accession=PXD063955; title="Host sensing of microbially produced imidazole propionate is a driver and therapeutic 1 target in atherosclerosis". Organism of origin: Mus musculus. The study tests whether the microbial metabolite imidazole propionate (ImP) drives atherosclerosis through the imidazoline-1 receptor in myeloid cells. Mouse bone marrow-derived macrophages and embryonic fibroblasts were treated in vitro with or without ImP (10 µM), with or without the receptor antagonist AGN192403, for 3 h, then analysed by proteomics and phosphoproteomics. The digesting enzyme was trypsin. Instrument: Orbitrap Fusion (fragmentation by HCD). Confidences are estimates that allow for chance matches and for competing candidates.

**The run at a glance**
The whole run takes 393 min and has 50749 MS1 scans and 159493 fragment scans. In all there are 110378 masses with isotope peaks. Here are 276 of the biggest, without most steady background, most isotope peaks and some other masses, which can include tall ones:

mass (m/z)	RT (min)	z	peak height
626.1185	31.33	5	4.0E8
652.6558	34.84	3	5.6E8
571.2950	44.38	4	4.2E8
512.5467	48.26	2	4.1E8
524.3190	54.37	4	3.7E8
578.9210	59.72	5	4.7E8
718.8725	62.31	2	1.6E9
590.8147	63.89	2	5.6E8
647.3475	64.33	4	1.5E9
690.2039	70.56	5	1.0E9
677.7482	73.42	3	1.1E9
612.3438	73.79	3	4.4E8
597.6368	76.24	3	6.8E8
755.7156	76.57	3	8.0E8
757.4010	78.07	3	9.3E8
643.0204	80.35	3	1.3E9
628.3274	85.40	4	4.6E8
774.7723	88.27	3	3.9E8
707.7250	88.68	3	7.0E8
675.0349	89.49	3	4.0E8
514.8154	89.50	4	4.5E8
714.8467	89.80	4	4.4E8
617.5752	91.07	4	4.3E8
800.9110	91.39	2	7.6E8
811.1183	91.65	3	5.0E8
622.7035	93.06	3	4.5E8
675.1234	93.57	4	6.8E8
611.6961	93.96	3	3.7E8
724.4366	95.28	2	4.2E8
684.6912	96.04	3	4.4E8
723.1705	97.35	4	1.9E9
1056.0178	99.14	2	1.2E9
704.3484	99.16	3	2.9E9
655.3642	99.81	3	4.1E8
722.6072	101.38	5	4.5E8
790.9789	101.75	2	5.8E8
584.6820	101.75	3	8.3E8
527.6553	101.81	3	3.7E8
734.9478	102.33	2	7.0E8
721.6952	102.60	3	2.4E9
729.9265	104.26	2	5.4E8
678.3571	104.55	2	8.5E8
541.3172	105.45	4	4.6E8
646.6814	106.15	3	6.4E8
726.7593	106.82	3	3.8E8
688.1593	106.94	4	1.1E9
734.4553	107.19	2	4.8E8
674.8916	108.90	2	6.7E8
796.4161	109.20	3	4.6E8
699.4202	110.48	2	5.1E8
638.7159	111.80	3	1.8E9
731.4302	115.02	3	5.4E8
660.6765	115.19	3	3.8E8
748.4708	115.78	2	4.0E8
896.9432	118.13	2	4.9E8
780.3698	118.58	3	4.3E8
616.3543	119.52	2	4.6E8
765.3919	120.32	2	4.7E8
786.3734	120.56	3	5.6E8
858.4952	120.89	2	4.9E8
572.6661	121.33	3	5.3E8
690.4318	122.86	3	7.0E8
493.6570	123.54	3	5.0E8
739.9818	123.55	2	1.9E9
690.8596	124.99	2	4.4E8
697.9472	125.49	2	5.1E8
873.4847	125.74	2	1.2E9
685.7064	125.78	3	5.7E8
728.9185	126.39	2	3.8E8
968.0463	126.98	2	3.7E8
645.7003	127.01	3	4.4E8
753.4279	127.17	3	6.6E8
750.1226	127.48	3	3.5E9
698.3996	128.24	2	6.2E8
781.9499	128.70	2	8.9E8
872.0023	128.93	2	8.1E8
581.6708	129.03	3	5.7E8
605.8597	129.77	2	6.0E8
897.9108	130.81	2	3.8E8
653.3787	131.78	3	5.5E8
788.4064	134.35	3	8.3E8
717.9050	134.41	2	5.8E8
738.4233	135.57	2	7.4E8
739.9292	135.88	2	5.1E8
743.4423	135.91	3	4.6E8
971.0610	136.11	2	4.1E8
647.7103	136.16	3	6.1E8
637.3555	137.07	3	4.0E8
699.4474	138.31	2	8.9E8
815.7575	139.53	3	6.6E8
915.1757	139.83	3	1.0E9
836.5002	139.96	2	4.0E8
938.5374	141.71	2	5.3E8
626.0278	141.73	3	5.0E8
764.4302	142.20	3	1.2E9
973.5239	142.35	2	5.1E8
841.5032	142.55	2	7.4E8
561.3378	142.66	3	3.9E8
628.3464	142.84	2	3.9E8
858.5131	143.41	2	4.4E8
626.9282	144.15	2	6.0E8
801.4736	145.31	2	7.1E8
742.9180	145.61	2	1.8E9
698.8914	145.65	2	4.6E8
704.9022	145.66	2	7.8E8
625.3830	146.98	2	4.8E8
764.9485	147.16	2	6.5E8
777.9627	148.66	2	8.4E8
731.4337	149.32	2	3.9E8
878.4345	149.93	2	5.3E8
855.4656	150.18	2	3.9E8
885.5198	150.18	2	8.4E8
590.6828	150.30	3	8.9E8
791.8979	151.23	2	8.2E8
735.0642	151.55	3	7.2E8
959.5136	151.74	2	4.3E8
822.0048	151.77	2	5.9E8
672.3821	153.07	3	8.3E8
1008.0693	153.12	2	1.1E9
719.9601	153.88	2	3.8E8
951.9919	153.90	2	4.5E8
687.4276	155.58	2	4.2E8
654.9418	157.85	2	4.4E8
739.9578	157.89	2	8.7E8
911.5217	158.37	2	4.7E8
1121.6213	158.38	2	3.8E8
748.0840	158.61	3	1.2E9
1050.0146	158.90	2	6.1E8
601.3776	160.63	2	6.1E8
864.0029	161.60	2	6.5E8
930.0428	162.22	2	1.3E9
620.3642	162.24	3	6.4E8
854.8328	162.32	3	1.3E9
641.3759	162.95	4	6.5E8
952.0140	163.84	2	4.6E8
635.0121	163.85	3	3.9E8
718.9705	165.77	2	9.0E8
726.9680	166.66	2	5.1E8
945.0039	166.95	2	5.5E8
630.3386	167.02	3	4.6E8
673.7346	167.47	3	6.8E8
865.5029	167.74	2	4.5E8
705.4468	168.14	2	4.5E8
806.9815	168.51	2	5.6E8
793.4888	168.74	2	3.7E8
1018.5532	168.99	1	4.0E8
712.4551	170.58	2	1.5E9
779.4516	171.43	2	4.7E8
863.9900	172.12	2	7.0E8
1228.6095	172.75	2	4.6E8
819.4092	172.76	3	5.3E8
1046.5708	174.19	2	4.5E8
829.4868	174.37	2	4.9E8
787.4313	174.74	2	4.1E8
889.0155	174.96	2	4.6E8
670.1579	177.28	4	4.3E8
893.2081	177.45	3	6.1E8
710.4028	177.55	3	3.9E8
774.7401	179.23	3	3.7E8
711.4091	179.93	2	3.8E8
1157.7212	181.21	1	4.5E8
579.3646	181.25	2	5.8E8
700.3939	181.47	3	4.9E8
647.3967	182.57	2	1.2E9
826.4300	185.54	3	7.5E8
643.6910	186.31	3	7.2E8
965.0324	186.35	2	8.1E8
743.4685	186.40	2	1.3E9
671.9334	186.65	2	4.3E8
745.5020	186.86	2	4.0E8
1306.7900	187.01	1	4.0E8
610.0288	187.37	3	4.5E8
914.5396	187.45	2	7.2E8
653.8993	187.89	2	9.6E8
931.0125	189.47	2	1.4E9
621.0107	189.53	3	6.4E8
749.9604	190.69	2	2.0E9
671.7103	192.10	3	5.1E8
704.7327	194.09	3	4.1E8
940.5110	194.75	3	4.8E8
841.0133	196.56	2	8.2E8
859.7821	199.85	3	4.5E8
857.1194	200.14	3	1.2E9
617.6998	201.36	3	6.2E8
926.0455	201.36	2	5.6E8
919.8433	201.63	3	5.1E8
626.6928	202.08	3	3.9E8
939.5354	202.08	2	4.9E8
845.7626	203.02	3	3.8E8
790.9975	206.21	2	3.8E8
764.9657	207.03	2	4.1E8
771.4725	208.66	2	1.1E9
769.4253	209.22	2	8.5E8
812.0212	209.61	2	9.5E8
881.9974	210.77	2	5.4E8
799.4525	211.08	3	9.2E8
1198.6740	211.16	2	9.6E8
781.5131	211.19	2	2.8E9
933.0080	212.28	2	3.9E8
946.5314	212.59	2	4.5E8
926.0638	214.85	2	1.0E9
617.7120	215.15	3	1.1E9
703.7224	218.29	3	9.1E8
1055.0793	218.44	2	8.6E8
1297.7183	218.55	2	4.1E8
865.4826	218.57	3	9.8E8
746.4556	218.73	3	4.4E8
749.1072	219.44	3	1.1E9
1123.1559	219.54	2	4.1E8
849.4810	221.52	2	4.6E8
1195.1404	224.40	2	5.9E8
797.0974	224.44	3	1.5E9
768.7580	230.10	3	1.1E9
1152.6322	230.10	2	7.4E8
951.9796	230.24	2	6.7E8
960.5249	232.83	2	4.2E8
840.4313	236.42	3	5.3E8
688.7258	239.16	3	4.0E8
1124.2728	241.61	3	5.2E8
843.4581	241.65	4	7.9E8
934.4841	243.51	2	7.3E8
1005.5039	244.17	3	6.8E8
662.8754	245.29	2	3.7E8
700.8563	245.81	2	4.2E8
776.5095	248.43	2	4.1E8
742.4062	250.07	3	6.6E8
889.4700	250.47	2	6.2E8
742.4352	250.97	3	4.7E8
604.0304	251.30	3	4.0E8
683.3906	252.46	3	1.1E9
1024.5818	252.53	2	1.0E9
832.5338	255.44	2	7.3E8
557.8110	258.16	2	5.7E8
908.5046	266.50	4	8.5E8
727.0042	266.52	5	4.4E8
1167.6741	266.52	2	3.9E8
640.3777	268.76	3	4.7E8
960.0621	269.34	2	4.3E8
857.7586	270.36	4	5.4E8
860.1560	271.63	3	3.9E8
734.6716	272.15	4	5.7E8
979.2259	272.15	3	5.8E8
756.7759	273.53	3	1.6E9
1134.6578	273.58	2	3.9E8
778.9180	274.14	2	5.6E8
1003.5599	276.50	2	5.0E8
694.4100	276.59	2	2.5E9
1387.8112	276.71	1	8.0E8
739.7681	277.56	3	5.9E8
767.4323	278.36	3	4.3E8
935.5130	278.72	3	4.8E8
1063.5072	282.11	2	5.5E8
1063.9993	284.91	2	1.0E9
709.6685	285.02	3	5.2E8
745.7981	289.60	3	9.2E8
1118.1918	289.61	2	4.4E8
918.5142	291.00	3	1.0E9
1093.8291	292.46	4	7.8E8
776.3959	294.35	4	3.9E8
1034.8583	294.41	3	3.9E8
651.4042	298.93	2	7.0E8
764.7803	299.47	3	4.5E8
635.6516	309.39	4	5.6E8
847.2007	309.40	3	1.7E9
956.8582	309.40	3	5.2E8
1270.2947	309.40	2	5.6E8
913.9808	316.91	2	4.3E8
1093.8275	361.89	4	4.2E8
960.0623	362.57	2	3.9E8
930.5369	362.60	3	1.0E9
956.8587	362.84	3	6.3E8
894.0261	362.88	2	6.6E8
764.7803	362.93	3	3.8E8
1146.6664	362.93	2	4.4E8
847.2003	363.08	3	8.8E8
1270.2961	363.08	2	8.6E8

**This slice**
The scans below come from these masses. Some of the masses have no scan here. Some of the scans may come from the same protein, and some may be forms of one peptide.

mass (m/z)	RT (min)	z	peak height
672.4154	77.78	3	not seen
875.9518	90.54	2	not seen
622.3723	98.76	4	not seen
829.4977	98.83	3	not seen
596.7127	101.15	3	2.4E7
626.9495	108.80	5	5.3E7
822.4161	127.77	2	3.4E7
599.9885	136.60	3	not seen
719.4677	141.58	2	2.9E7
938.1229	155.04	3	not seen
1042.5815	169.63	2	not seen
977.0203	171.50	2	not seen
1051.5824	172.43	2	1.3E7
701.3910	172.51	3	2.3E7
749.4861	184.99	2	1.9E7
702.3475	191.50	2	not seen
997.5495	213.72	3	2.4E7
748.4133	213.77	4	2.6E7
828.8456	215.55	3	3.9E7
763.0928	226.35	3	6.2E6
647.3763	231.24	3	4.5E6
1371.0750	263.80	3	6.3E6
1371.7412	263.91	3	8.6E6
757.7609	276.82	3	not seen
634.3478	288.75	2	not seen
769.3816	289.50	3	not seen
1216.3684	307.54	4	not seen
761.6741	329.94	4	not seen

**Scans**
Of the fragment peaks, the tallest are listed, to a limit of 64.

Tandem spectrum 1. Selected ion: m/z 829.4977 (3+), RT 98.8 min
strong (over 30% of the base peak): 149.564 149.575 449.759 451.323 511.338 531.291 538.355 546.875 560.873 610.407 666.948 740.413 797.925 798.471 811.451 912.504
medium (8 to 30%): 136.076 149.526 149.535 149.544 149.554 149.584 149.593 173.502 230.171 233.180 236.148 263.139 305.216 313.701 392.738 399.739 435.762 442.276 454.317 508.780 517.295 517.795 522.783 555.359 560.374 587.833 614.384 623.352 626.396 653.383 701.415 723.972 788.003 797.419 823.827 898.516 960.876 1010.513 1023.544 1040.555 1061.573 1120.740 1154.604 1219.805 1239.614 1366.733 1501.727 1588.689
Ions assigned:
y1+ +K[TMTpro] 451.323
y2+ +S 538.355
y3+ +D 653.383
y4+ +S 740.413
y5+ +A 811.451
y6+ +T 912.504
y7+ +Q 1040.555
y8+ +N 1154.604
b3++ +[TMTpro]-K[TMTpro]VA 454.317
b4++ +N 511.338
b5+ +V 1120.740
b5++ 560.873
b6+ +V 1219.805
b6++ 610.407
b7++ +I 666.948
b8++ +N 723.972
b9++ +Q 788.003
parent-NH3+++ 823.827
whole tag 305.216
Candidates:
- [TMTpro]-K[TMTpro]VANVVINQTASDSK[TMTpro]: 99%
Protein: B-TFIID TATA-box binding protein associated factor 1 (Btaf1, E9QAE3)
Apparently also in the isolation window: [TMTpro]-HLATGNYLAAEENPSYK[TMTpro]/3 at m/z 829.44, with b2+ 555.359, y2+ 614.384, b3+ 626.396, y3+ 701.415, y4+ 798.471, b6+ 898.516, b7+ 1061.573

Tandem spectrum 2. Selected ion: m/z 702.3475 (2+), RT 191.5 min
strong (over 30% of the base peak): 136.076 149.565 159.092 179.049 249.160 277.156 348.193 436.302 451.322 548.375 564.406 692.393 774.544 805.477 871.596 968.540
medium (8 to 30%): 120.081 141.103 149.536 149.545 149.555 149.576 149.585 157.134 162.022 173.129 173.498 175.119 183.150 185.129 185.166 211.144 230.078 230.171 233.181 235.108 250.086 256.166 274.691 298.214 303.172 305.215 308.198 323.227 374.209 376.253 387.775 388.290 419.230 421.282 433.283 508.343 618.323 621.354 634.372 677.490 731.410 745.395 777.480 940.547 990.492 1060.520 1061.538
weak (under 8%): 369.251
Ions assigned:
y1+ +C[Carbamidomethyl] 179.049
y2+ +A 250.086
b1+ +[TMTpro]-A 376.253
b4+ +GST 621.354
b5+ +A 692.393
b6+ +L 805.477
b7+ +Y 968.540
a6+ 777.480
a7+ 940.547
int(ALY) 348.193
imm(Y) 136.076
imm(W) 159.092
whole tag 305.215
Candidates:
- [TMTpro]-AGSTALYWAC[Carbamidomethyl]: 99%
Protein: Osteoclast-stimulating factor 1 (Ostf1, Q62422)

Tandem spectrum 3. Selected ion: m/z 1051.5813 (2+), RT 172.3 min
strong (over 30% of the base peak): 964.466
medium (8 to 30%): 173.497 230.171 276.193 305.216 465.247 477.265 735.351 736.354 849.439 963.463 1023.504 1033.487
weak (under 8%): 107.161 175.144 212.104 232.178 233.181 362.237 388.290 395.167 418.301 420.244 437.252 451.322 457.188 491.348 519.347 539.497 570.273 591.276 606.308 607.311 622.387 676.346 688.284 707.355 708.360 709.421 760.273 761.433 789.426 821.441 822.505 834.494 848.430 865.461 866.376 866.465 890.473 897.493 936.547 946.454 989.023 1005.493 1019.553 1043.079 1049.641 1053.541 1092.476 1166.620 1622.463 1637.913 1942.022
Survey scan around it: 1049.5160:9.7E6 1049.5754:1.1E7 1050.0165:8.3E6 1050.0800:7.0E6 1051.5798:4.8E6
Ions assigned:
y1+ +K[TMTpro] 451.322
y3+ +GN 622.387
y4+ +S 709.421
y5+ +L 822.505
y6+ +N 936.547
y7+ +L 1049.641
y12+ 1637.913
b1+ +[TMTpro]-C[Carbamidomethyl] 465.247
b3+ +PN 676.346
b4+ +L 789.426
b5+ +T 890.473
b6+ +Y 1053.541
b7+ +L 1166.620
a1+ 437.252
a4+ 761.433
parent-NH3++ 1043.079
whole tag 305.216
Candidates:
- [TMTpro]-C[Carbamidomethyl]PNLTYLNLSGNK[TMTpro]: 99%
Protein: Acidic leucine-rich nuclear phosphoprotein 32 family member E (Anp32e, P97822)

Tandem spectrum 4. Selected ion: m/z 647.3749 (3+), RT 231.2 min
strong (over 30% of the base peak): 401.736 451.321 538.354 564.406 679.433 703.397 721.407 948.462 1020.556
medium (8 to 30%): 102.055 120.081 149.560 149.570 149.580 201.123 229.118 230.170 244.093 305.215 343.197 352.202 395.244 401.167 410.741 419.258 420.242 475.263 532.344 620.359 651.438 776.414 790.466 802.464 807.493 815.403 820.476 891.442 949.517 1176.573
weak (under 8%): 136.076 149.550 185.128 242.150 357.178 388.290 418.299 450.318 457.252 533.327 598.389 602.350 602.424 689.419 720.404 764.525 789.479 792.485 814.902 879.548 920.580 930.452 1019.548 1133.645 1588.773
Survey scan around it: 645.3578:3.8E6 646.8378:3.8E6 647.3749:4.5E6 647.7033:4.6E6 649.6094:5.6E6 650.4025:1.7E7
Ions assigned:
y1+ +K[TMTpro] 451.321
y2+ +L 564.406
y3+ +N[Deamidated] 679.433
y4+ +Q 807.493
y5+ +L 920.580
b1+ +[TMTpro]-D 420.242
b2+ +L 533.327
b3+ +S 620.359
b4+ +T 721.407
b5+ +V 820.476
b6+ +E 949.517
b7+ +A 1020.556
b8+ +L 1133.645
y4-H2O+ 789.479
y4-NH3+ 790.466
b3-H2O+ 602.350
b4-H2O+ 703.397
b5-H2O+ 802.464
a5+ 792.485
int(AL) 185.128
int(LS) 201.123
int(VE) 229.118
int(LQ) 242.150
int(QN[Deamidated]) 244.093
int(LQN[Deamidated]) 357.178
imm(E) 102.055
whole tag 305.215
Candidates:
- [TMTpro]-DLSTVEALQN[Deamidated]LK[TMTpro]: 99%
Protein: Acidic leucine-rich nuclear phosphoprotein 32 family member E (Anp32e, P97822)

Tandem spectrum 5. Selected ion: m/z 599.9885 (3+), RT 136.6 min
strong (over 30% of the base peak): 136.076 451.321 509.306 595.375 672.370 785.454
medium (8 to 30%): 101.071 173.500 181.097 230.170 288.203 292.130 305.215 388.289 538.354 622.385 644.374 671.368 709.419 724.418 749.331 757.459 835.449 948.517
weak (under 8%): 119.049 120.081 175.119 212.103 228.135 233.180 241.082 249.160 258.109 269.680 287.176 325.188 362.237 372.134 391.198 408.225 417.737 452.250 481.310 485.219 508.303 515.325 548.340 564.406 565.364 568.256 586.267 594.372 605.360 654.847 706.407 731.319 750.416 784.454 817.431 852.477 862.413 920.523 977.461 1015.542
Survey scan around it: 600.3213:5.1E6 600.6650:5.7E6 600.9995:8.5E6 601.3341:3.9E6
Against scan 3, the neutral mass is about 304.20 Da lighter. The peaks in common include that scan's y1+, y3+ and y4+. Moved by the same mass: scan 3's b3+ to 372.134, b4+ to 485.219, b5+ to 586.267, b6+ to 749.331, b7+ to 862.413.
Ions assigned:
y1+ +K[TMTpro] 451.321
y2+ +N 565.364
y3+ +G 622.385
y4+ +S 709.419
b3+ +C[Carbamidomethyl]PN 372.134
b4+ +L 485.219
b5+ +T 586.267
b6+ +Y 749.331
b7+ +L 862.413
y2-NH3+ 548.340
y3-NH3+ 605.360
b5-H2O+ 568.256
b6-H2O+ 731.319
int(PNL) 325.188
int(YLN) 391.198
imm(Y) 136.076
whole tag 305.215
Candidates:
- C[Carbamidomethyl]PNLTYLNLSGNK[TMTpro]: 99%
Protein: Acidic leucine-rich nuclear phosphoprotein 32 family member E (Anp32e, P97822)

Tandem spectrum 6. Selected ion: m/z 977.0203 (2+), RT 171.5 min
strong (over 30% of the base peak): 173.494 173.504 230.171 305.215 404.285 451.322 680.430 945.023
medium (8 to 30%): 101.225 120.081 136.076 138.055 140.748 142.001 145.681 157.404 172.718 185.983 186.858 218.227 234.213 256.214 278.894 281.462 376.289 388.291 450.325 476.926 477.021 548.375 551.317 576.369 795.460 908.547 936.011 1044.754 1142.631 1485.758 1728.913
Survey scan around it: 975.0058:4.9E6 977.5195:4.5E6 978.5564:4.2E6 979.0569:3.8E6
Ions assigned:
y1+ +K[TMTpro] 451.322
y3+ +TQ 680.430
y4+ +D 795.460
y5+ +I 908.547
y7+ +SF 1142.631
b1+ +[TMTpro]-V 404.285
b2+ +M[Oxidation] 551.317
y10-CH4SO+ 1485.758
a1+ 376.289
parent-CH4SO++ 945.023
imm(F) 120.081
whole tag 305.215
Candidates:
- [TMTpro]-VM[Oxidation]MESFIDTQK[TMTpro]: 90%
- [TMTpro]-VMM[Oxidation]ESFIDTQK[TMTpro]: 10%
The site of the modification is ambiguous.
Protein: DNA replication licensing factor MCM2 (Mcm2, P97310)

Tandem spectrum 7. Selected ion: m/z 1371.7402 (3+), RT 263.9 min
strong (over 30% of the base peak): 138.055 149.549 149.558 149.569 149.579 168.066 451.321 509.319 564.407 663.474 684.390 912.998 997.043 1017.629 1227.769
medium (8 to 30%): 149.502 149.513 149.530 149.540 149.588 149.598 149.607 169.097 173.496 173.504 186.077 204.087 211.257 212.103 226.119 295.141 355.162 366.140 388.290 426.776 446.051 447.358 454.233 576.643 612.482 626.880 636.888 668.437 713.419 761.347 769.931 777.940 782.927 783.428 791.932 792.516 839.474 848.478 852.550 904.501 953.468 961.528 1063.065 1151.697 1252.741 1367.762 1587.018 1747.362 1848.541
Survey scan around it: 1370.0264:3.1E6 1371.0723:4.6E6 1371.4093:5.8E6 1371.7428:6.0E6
Ions assigned:
y1+ +K[TMTpro] 451.321
y2+ +L 564.407
y3+ +V 663.474
y4+ +E 792.516
y6+ +PQ 1017.629
y6++ 509.319
y8+ +PL 1227.769
b2+ +[TMTpro]-K[TMTpro]D 852.550
b2++ 426.776
b5+ +EGL 1151.697
b6+ +T 1252.741
b6++ 626.880
b7+ +N[Deamidated] 1367.762
b7++ 684.390
b10++ +GGT 791.932
b11++ +L 848.478
b12++ +E 912.998
b13++ +P 961.528
b14++ +A 997.043
b10-H2O++ 782.927
b10-NH3++ 783.428
b11-H2O++ 839.474
int(PA) 169.097
int(PN) 212.103
int(PQ) 226.119
int(PQE) 355.162
int(PQEV) 454.233
Candidates:
- [TMTpro]-K[TMTpro]DEGLTN[Deamidated]GGTLEPAMPNTYGVEPLPQEVLK[TMTpro] isolated at M+2: 90%
Protein: DNA replication licensing factor MCM2 (Mcm2, P97310)

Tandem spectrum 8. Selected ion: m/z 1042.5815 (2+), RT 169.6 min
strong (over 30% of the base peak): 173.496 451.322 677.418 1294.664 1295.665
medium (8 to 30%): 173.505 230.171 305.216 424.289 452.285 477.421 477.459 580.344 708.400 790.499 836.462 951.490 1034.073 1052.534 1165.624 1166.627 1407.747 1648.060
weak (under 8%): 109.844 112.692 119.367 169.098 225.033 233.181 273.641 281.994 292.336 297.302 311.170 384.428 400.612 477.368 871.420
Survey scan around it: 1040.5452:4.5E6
Ions assigned:
y1+ +K[TMTpro] 451.322
y3+ +PE 677.418
y4+ +I 790.499
b1+ +[TMTpro]-F 452.285
b3+ +GA 580.344
b4+ +Q 708.400
b5+ +Q 836.462
b6+ +D 951.490
b7+ +T 1052.534
b8+ +I 1165.624
b9+ +E 1294.664
b10+ +I 1407.747
a1+ 424.289
parent-NH3++ 1034.073
whole tag 305.216
b8+ iso1 1166.627
b9+ iso1 1295.665
Candidates:
- [TMTpro]-FGAQQDTIEIPEK[TMTpro]: 99%
Protein: DNA replication licensing factor MCM2 (Mcm2, P97310)

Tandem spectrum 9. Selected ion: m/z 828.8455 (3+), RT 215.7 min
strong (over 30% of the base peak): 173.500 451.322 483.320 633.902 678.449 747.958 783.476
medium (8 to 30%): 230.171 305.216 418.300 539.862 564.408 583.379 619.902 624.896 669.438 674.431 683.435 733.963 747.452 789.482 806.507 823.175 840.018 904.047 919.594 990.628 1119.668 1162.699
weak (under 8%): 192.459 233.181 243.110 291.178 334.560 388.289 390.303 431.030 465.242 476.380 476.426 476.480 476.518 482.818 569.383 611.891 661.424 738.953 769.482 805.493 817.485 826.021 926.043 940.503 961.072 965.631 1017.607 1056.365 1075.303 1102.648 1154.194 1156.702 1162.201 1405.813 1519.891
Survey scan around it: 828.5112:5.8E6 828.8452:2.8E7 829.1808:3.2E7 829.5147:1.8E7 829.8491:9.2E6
Ions assigned:
y1+ +K[TMTpro] 451.322
y2+ +L 564.408
y3+ +N 678.449
y4+ +Q 806.507
y5+ +L 919.594
y6+ +A 990.628
y7+ +E 1119.668
b1+ +[TMTpro]-I 418.300
b3+ +K[TMTpro]D 965.631
b3++ 483.320
b4++ +L 539.862
b5++ +S 583.379
b6++ +T 633.902
b7++ +V 683.435
b8++ +E 747.958
b9++ +A 783.476
b10++ +L 840.018
b11++ +Q 904.047
b12++ +N 961.072
b13++ +L 1017.607
y3-NH3+ 661.424
y4-NH3+ 789.482
y7-NH3+ 1102.648
b6-H2O++ 624.896
b7-H2O++ 674.431
b8-H2O++ 738.953
a1+ 390.303
parent-NH3+++ 823.175
int(QN) 243.110
whole tag 305.216
Candidates:
- [TMTpro]-IK[TMTpro]DLSTVEALQNLK[TMTpro]: 99%
Protein: Acidic leucine-rich nuclear phosphoprotein 32 family member E (Anp32e, P97822)

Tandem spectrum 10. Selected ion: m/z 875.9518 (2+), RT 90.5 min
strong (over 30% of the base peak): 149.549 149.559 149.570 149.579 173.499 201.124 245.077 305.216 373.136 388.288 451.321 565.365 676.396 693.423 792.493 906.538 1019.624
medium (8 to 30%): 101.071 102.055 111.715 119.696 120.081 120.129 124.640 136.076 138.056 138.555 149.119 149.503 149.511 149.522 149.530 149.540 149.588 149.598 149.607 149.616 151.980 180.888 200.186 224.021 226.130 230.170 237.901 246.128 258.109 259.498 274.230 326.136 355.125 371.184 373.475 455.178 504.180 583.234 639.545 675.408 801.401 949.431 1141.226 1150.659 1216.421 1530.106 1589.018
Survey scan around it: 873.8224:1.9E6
Ions assigned: -
Candidates: no reliable match

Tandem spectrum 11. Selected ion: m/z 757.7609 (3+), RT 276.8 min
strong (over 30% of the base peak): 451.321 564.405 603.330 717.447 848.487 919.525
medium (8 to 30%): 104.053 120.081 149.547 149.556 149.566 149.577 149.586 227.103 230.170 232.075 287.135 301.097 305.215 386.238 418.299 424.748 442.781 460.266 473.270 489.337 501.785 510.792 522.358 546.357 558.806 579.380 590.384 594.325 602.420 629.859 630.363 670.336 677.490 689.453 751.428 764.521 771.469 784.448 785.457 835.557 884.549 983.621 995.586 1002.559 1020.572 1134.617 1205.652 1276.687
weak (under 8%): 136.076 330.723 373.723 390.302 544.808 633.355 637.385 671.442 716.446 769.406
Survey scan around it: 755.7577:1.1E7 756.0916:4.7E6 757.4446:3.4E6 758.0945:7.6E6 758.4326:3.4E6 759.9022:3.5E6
Ions assigned:
y1+ +K[TMTpro] 451.321
y2+ +L 564.405
y3+ +L 677.490
y4+ +S 764.521
y5+ +A 835.557
y6+ +C[Carbamidomethyl] 995.586
b1+ +[TMTpro]-L 418.299
b2+ +A 489.337
b3+ +L 602.420
b4+ +D 717.447
b5+ +M 848.487
b6+ +A 919.525
b7+ +T 1020.572
b8+ +N 1134.617
b9+ +A 1205.652
b10+ +A 1276.687
y12-NH3++ 769.406
b7-H2O+ 1002.559
a1+ 390.302
a4+ 689.453
int(AC[Carbamidomethyl]) 232.075
int(ATN) 287.135
imm(M) 104.053
whole tag 305.215
Candidates:
- [TMTpro]-LALDMATNAAC[Carbamidomethyl]ASLLK[TMTpro]: 99%
Protein: Osteoclast-stimulating factor 1 (Ostf1, Q62422)

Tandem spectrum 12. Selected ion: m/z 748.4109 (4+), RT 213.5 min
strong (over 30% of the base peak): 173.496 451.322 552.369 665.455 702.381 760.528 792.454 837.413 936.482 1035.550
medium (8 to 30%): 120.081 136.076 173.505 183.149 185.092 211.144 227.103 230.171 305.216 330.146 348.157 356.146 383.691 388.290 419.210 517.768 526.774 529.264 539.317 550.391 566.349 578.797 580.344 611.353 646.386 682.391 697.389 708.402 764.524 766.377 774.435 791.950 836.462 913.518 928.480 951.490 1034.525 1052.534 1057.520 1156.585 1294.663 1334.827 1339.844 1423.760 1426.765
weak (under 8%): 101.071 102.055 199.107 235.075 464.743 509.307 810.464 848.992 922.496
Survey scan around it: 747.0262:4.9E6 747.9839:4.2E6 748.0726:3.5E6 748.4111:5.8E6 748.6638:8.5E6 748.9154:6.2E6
Compared with scan 8, this peptide measures about 906.47 Da heavier. Recurring here: that scan's b3+, b4+, b5+, b6+, b7+, b9+ and y1+.
Ions assigned:
y1+ +K[TMTpro] 451.322
y2+ +D 566.349
y3+ +M 697.389
y8++ 792.454
y9++ +I 848.992
y10++ +E 913.518
b2+ +[TMTpro]-FG 509.307
b3+ +A 580.344
b4+ +Q 708.402
b5+ +Q 836.462
b6+ +D 951.490
b7+ +T 1052.534
b9+ +IE 1294.663
b7-H2O+ 1034.525
int(PEK[TMTpro]D) 774.435
imm(Q) 101.071
imm(E) 102.055
imm(F) 120.081
whole tag 305.216
Candidates:
- [TMTpro]-FGAQQDTIEIPEK[TMTpro]DLMDK[TMTpro]: 99%
Protein: DNA replication licensing factor MCM2 (Mcm2, P97310)

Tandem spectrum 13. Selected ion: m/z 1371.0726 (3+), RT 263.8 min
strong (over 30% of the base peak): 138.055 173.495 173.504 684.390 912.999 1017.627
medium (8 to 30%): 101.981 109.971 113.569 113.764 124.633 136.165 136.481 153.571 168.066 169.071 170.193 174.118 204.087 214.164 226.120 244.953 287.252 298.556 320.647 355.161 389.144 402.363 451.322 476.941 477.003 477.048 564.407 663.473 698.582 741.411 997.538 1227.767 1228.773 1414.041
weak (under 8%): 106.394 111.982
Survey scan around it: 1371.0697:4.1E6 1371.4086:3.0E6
Ions assigned:
y1+ +K[TMTpro] 451.322
y2+ +L 564.407
y3+ +V 663.473
y6+ +PQE 1017.627
y8+ +PL 1227.767
b7++ 684.390
b9++ +GG 741.411
b12++ +TLE 912.999
int(PQE) 355.161
Candidates:
- [TMTpro]-K[TMTpro]DEGLTN[Deamidated]GGTLEPAMPNTYGVEPLPQEVLK[TMTpro]: 80%
Protein: DNA replication licensing factor MCM2 (Mcm2, P97310), if the peptide is right

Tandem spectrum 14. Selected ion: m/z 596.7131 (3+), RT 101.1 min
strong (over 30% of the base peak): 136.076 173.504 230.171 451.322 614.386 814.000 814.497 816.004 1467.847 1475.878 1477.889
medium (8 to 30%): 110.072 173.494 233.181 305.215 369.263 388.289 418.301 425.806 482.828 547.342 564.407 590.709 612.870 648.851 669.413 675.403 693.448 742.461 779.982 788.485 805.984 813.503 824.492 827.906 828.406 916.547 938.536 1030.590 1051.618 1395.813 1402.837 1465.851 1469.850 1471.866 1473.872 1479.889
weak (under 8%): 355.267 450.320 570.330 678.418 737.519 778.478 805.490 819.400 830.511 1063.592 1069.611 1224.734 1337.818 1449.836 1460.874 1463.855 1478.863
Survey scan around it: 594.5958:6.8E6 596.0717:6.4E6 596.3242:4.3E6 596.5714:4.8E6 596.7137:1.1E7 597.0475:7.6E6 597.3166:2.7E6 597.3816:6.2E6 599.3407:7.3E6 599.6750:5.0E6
Ions assigned:
y1+ +K[TMTpro] 451.322
y2+ +L 564.407
y3+ +E 693.448
y4+ +M 824.492
y5+ +N 938.536
y6+ +I 1051.618
b1+ +[TMTpro]-K[TMTpro] 737.519
b1++ 369.263
b2++ +I 425.806
b3++ +N 482.828
b5+ +ME 1224.734
b5++ 612.870
b6+ +L 1337.818
b6++ 669.413
parent-H2O+++ 590.709
whole tag 305.215
Candidates:
- [TMTpro]-K[TMTpro]INMELK[TMTpro]: 95%
Protein: Acidic leucine-rich nuclear phosphoprotein 32 family member E (Anp32e, P97822) (or a close relative)
Apparently also in the isolation window: [TMTpro]-IEQLQNHENEDIYK[TMTpro]/4 at m/z 596.07, with b2+ 547.342, y2+ 614.386, b3+ 675.403, b4+ 788.485, b5+ 916.547, b6+ 1030.590

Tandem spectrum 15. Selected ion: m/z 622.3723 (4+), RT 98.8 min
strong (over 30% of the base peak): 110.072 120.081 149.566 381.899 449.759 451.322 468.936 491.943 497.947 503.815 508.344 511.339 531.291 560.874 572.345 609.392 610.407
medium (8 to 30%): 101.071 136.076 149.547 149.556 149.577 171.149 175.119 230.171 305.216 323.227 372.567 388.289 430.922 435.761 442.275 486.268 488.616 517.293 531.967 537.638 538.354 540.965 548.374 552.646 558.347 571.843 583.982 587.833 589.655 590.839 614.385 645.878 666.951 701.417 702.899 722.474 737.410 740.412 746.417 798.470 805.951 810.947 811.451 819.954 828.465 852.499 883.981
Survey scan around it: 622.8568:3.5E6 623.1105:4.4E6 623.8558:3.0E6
The same neutral mass as scan 1, at another charge and at about the same time. The peaks in common include scan 1's b4++, b5++, b6++, b7++, y1+, y2+, y4+ and y5+.
Ions assigned:
y1+ +K[TMTpro] 451.322
y2+ +S 538.354
y4+ +SD 740.412
y5+ +A 811.451
b4++ 511.339
b5++ +V 560.874
b6++ +V 610.407
b7++ +I 666.951
imm(Q) 101.071
whole tag 305.216
Candidates:
- [TMTpro]-K[TMTpro]VANVVINQTASDSK[TMTpro]: 99%
Protein: B-TFIID TATA-box binding protein associated factor 1 (Btaf1, E9QAE3)

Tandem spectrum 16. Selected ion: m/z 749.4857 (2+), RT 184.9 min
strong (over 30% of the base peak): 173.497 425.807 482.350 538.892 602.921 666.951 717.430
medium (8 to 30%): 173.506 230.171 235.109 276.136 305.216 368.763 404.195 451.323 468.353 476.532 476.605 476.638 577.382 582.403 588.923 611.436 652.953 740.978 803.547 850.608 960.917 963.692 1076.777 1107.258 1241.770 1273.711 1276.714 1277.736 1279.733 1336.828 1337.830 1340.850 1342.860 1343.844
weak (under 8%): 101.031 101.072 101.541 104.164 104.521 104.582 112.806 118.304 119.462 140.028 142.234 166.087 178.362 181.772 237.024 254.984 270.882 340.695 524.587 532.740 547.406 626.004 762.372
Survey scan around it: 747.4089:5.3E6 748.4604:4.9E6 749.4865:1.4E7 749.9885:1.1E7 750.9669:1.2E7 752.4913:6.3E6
Ions assigned:
y1+ +F 166.087
b2+ +[TMTpro]-K[TMTpro]L 850.608
b3+ +I 963.692
b4+ +L 1076.777
b4++ 538.892
b5++ +Q 602.921
b6++ +Q 666.951
y2-H2O+ 276.136
y3-H2O+ 404.195
parent-NH3++ 740.978
imm(Q) 101.072
whole tag 305.216
Candidates:
- [TMTpro]-K[TMTpro]LILQQF: 95%
Protein: DNA replication licensing factor MCM2 (Mcm2, P97310)

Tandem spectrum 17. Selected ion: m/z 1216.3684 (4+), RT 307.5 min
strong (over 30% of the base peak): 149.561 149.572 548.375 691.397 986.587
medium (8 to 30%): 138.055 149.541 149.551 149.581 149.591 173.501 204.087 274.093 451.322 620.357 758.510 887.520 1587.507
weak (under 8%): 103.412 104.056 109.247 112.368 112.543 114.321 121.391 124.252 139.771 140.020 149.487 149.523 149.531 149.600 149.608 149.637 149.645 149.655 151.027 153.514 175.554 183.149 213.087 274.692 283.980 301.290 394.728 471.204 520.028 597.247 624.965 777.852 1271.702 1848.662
Ions assigned:
y1+ +K[TMTpro] 451.322
y2+ +P 548.375
y2++ 274.692
y4+ +PI 758.510
b3+ +[TMTpro]-DTV 620.357
b4+ +A 691.397
b6+ +PV 887.520
b7+ +V 986.587
int(PD) 213.087
Candidates:
- [TMTpro]-DTVAPVVPDLSSDIDTSNFDDLEEDK[TMTpro]GDEETFPIPK[TMTpro]: 60%
Protein: Rho-associated protein kinase 1 (Rock1, P70335), if the peptide is right

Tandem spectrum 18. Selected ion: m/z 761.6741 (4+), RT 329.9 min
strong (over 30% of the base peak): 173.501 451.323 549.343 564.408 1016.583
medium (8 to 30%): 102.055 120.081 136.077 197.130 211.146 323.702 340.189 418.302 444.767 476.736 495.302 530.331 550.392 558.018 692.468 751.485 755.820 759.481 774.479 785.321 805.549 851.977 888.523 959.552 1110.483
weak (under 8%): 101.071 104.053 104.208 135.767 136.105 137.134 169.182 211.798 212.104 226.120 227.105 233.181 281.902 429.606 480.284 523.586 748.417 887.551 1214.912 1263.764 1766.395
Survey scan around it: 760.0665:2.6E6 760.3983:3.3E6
Ions assigned:
y1+ +K[TMTpro] 451.323
y2+ +L 564.408
y3+ +Q 692.468
y4+ +I 805.549
y8+ 1263.764
y12++ 851.977
b1+ +[TMTpro]-L 418.302
b2+ +M 549.343
b4+ +PL 759.481
b5+ +E 888.523
b7+ +AG 1016.583
int(PL) 211.146
int(PN) 212.104
int(PLE) 340.189
imm(Q) 101.071
imm(E) 102.055
imm(M) 104.053
Candidates:
- [TMTpro]-LMPLEAGIPDPPNMSEELIQLK[TMTpro]: 99%
Protein: B-TFIID TATA-box binding protein associated factor 1 (Btaf1, E9QAE3)

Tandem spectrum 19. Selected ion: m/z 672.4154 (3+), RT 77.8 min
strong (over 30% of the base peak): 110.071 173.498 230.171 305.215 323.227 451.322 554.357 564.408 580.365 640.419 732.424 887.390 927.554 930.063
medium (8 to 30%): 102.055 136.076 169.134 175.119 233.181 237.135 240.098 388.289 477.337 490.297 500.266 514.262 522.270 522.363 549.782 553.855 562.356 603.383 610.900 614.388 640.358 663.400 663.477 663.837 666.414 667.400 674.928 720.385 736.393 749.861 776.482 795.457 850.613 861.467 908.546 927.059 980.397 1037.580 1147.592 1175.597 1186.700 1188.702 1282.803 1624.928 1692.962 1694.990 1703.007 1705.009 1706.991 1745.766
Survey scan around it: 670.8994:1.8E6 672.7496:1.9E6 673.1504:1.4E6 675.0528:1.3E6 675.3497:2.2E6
Ions assigned:
y1+ +K[TMTpro] 451.322
y2+ +E 580.365
y3+ +S 667.400
y4+ +Q 795.457
y5+ +L 908.546
y6+ +E 1037.580
b4++ 554.357
b5++ +L 610.900
b6++ +Q 674.928
y2-H2O+ 562.356
parent-H2O+++ 666.414
imm(E) 102.055
whole tag 305.215
Candidates:
- [TMTpro]-K[TMTpro]IQELQSEK[TMTpro]: 99%
Protein: Rho-associated protein kinase 1 (Rock1, P70335)

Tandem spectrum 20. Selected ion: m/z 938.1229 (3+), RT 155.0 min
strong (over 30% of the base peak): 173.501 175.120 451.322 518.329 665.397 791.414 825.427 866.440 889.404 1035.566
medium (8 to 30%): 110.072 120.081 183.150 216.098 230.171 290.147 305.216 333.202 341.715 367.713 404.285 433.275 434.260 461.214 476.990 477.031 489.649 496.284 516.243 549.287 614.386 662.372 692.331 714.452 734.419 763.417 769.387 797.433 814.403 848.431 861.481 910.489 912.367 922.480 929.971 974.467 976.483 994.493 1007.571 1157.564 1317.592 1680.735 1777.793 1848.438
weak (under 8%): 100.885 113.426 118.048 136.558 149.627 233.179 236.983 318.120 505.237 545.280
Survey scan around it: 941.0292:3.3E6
Ions assigned:
y1+ +R 175.120
y2+ +D 290.147
y4+ +PE 516.243
y7+ +PGV 769.387
y8+ +P 866.440
y9+ +Q 994.493
y10+ +Y 1157.564
y11+ +C[Carbamidomethyl] 1317.592
y14+ +PEH 1680.735
y15+ +P 1777.793
y15++ 889.404
b1+ +[TMTpro]-V 404.285
b2+ +N 518.329
b3+ +F 665.397
b4+ +C[Carbamidomethyl] 825.427
b5+ +P 922.480
b6+ +L 1035.566
y8-H2O+ 848.431
y9-H2O+ 976.483
a4+ 797.433
a6+ 1007.571
int(PPEH) 461.214
imm(H) 110.072
imm(F) 120.081
whole tag 305.216
Candidates:
- [TMTpro]-VNFC[Carbamidomethyl]PLPPEHC[Carbamidomethyl]YQPPGVPEDR: 99%
Protein: Thyroid receptor-interacting protein 6 (Trip6, Q9Z1Y4)

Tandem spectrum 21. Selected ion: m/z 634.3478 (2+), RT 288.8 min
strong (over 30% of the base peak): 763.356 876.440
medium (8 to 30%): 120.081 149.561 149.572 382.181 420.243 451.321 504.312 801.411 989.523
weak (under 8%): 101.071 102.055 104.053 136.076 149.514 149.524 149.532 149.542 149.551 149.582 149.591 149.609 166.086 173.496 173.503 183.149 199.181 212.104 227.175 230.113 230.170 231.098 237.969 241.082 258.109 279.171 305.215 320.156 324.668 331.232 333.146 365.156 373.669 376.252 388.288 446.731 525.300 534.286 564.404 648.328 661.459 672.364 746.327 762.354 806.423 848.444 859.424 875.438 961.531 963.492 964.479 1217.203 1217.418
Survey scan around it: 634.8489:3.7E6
Ions assigned:
y1+ +F 166.086
y2+ +L 279.171
b1+ +[TMTpro]-D 420.243
b2+ +N 534.286
b3+ +N 648.328
b4+ +D 763.356
b5+ +L 876.440
b6+ +L 989.523
b4-NH3+ 746.327
a5+ 848.444
a6+ 961.531
int(LL-CO) 199.181
int(LL) 227.175
imm(F) 120.081
whole tag 305.215
Candidates:
- [TMTpro]-DNNDLLLF: 99%
Protein: DNA replication licensing factor MCM2 (Mcm2, P97310)

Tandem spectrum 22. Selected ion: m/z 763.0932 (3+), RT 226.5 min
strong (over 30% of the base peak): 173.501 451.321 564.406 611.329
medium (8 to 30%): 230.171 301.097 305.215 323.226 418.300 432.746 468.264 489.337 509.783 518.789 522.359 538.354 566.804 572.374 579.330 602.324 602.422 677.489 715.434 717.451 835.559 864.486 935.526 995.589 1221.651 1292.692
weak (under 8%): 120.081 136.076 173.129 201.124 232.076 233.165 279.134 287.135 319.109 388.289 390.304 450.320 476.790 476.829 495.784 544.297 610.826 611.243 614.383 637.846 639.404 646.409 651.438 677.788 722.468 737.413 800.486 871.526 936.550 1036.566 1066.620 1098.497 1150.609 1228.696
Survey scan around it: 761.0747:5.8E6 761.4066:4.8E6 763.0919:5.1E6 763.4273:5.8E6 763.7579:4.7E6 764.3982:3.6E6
Compared with scan 11, the neutral mass is about 16.00 Da heavier. The peaks in common include that scan's b2+, b3+, b4+, y1+, y2+, y3+, y5+ and y6+. Moved by the same mass: that scan's b5+ to 864.486, b6+ to 935.526, b7+ to 1036.566, b8+ to 1150.609, b9+ to 1221.651.
Ions assigned:
y1+ +K[TMTpro] 451.321
y2+ +L 564.406
y3+ +L 677.489
y5+ +AS 835.559
y6+ +C[Carbamidomethyl] 995.589
y7+ +A 1066.620
b1+ +[TMTpro]-L 418.300
b2+ +A 489.337
b3+ +L 602.422
b4+ +D 717.451
b5+ +M[Oxidation] 864.486
b6+ +A 935.526
b7+ +T 1036.566
b8+ +N 1150.609
b9+ +A 1221.651
b10+ +A 1292.692
b5-CH4SO+ 800.486
b6-CH4SO+ 871.526
b10-CH4SO+ 1228.696
a1+ 390.304
int(ATN) 287.135
int(C[Carbamidomethyl]AS-H2O) 301.097
int(C[Carbamidomethyl]AS) 319.109
whole tag 305.215
Candidates:
- [TMTpro]-LALDM[Oxidation]ATNAAC[Carbamidomethyl]ASLLK[TMTpro]: 99%
Protein: Osteoclast-stimulating factor 1 (Ostf1, Q62422)

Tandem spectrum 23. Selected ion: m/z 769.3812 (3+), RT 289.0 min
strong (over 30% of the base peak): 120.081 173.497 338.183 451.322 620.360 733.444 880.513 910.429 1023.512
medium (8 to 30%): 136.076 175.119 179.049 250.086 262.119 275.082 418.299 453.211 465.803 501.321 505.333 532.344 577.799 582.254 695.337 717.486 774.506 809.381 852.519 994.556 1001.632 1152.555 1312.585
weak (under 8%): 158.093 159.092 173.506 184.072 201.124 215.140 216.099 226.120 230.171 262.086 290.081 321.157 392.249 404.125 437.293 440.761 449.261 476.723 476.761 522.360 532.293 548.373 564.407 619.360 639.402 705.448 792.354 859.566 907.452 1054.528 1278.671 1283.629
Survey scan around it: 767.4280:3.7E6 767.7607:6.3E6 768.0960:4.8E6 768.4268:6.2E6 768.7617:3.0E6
Ions assigned:
y1+ +R 175.119
y2+ +Y 338.183
y3+ +D 453.211
y4+ +E 582.254
y5+ +L 695.337
y6+ +N 809.381
y7+ +T 910.429
y8+ +I 1023.512
y9+ +E 1152.555
y10+ +C[Carbamidomethyl] 1312.585
b1+ +[TMTpro]-S 392.249
b2+ +L 505.333
b3+ +D 620.360
b4+ +L 733.444
b5+ +F 880.513
b6+ +N 994.556
b8+ +C[Carbamidomethyl]E 1283.629
y1-NH3+ 158.093
y2-NH3+ 321.157
y6-NH3+ 792.354
a4+ 705.448
a5+ 852.519
int(IT) 215.140
int(TN) 216.099
int(C[Carbamidomethyl]E-CO) 262.086
int(FN) 262.119
int(NC[Carbamidomethyl]) 275.082
int(C[Carbamidomethyl]E) 290.081
int(NC[Carbamidomethyl]E) 404.125
imm(F) 120.081
imm(Y) 136.076
Candidates:
- [TMTpro]-SLDLFNC[Carbamidomethyl]EITNLEDYR: 99%
Protein: Acidic leucine-rich nuclear phosphoprotein 32 family member E (Anp32e, P97822)

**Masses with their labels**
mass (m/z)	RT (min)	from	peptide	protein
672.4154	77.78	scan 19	[TMTpro]-K[TMTpro]IQELQSEK[TMTpro]	Rock1
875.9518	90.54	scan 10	unlabelled	-
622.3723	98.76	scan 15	[TMTpro]-K[TMTpro]VANVVINQTASDSK[TMTpro]	Btaf1
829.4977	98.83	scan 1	[TMTpro]-K[TMTpro]VANVVINQTASDSK[TMTpro]	Btaf1
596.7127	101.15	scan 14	[TMTpro]-K[TMTpro]INMELK[TMTpro]	Anp32e (or a close relative)
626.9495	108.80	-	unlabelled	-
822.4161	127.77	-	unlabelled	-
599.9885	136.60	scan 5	C[Carbamidomethyl]PNLTYLNLSGNK[TMTpro]	Anp32e
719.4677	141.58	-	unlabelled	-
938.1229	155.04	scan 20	[TMTpro]-VNFC[Carbamidomethyl]PLPPEHC[Carbamidomethyl]YQPPGVPEDR	Trip6
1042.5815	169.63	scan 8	[TMTpro]-FGAQQDTIEIPEK[TMTpro]	Mcm2
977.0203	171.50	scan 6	[TMTpro]-VM[Oxidation]MESFIDTQK[TMTpro] (site uncertain)	Mcm2
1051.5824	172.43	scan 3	[TMTpro]-C[Carbamidomethyl]PNLTYLNLSGNK[TMTpro]	Anp32e
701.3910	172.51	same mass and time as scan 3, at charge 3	[TMTpro]-C[Carbamidomethyl]PNLTYLNLSGNK[TMTpro]	Anp32e
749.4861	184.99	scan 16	[TMTpro]-K[TMTpro]LILQQF	Mcm2
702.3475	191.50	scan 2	[TMTpro]-AGSTALYWAC[Carbamidomethyl]	Ostf1
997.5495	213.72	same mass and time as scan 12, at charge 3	[TMTpro]-FGAQQDTIEIPEK[TMTpro]DLMDK[TMTpro]	Mcm2
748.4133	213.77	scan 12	[TMTpro]-FGAQQDTIEIPEK[TMTpro]DLMDK[TMTpro]	Mcm2
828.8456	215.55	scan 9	[TMTpro]-IK[TMTpro]DLSTVEALQNLK[TMTpro]	Anp32e
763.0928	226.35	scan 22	[TMTpro]-LALDM[Oxidation]ATNAAC[Carbamidomethyl]ASLLK[TMTpro]	Ostf1
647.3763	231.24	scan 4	[TMTpro]-DLSTVEALQN[Deamidated]LK[TMTpro]	Anp32e
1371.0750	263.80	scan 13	[TMTpro]-K[TMTpro]DEGLTN[Deamidated]GGTLEPAMPNTYGVEPLPQEVLK[TMTpro] (uncertain)	Mcm2, if the peptide is right
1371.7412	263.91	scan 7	[TMTpro]-K[TMTpro]DEGLTN[Deamidated]GGTLEPAMPNTYGVEPLPQEVLK[TMTpro] isolated at M+2	Mcm2
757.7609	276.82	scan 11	[TMTpro]-LALDMATNAAC[Carbamidomethyl]ASLLK[TMTpro]	Ostf1
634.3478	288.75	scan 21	[TMTpro]-DNNDLLLF	Mcm2
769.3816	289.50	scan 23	[TMTpro]-SLDLFNC[Carbamidomethyl]EITNLEDYR	Anp32e
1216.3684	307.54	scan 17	[TMTpro]-DTVAPVVPDLSSDIDTSNFDDLEEDK[TMTpro]GDEETFPIPK[TMTpro] (uncertain)	Rock1, if the peptide is right
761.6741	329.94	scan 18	[TMTpro]-LMPLEAGIPDPPNMSEELIQLK[TMTpro]	Btaf1

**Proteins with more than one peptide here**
- Scans 1, 15 and 18: 2 peptides of B-TFIID TATA-box binding protein associated factor 1 (Btaf1, E9QAE3). These scans cover residues 247-261 and 1215-1236 of its 1848 residues.
- Scans 2, 11 and 22: 2 peptides of Osteoclast-stimulating factor 1 (Ostf1, Q62422). These scans cover residues 105-114 and 175-190 of its 215 residues.
- Scans 3, 4, 5, 9, 14 and 23: 5 peptides of Acidic leucine-rich nuclear phosphoprotein 32 family member E (Anp32e, P97822). These scans cover residues 6-12, 87-113 and 117-132 of its 260 residues. 1 of the peptides could also come from a close relative.
- Scans 6, 7, 8, 12, 16 and 21: 6 peptides of DNA replication licensing factor MCM2 (Mcm2, P97310). These scans cover residues 692-721, 797-807, 827-834, 851-868 and 898-904 of its 904 residues. Scan 13 may belong here too.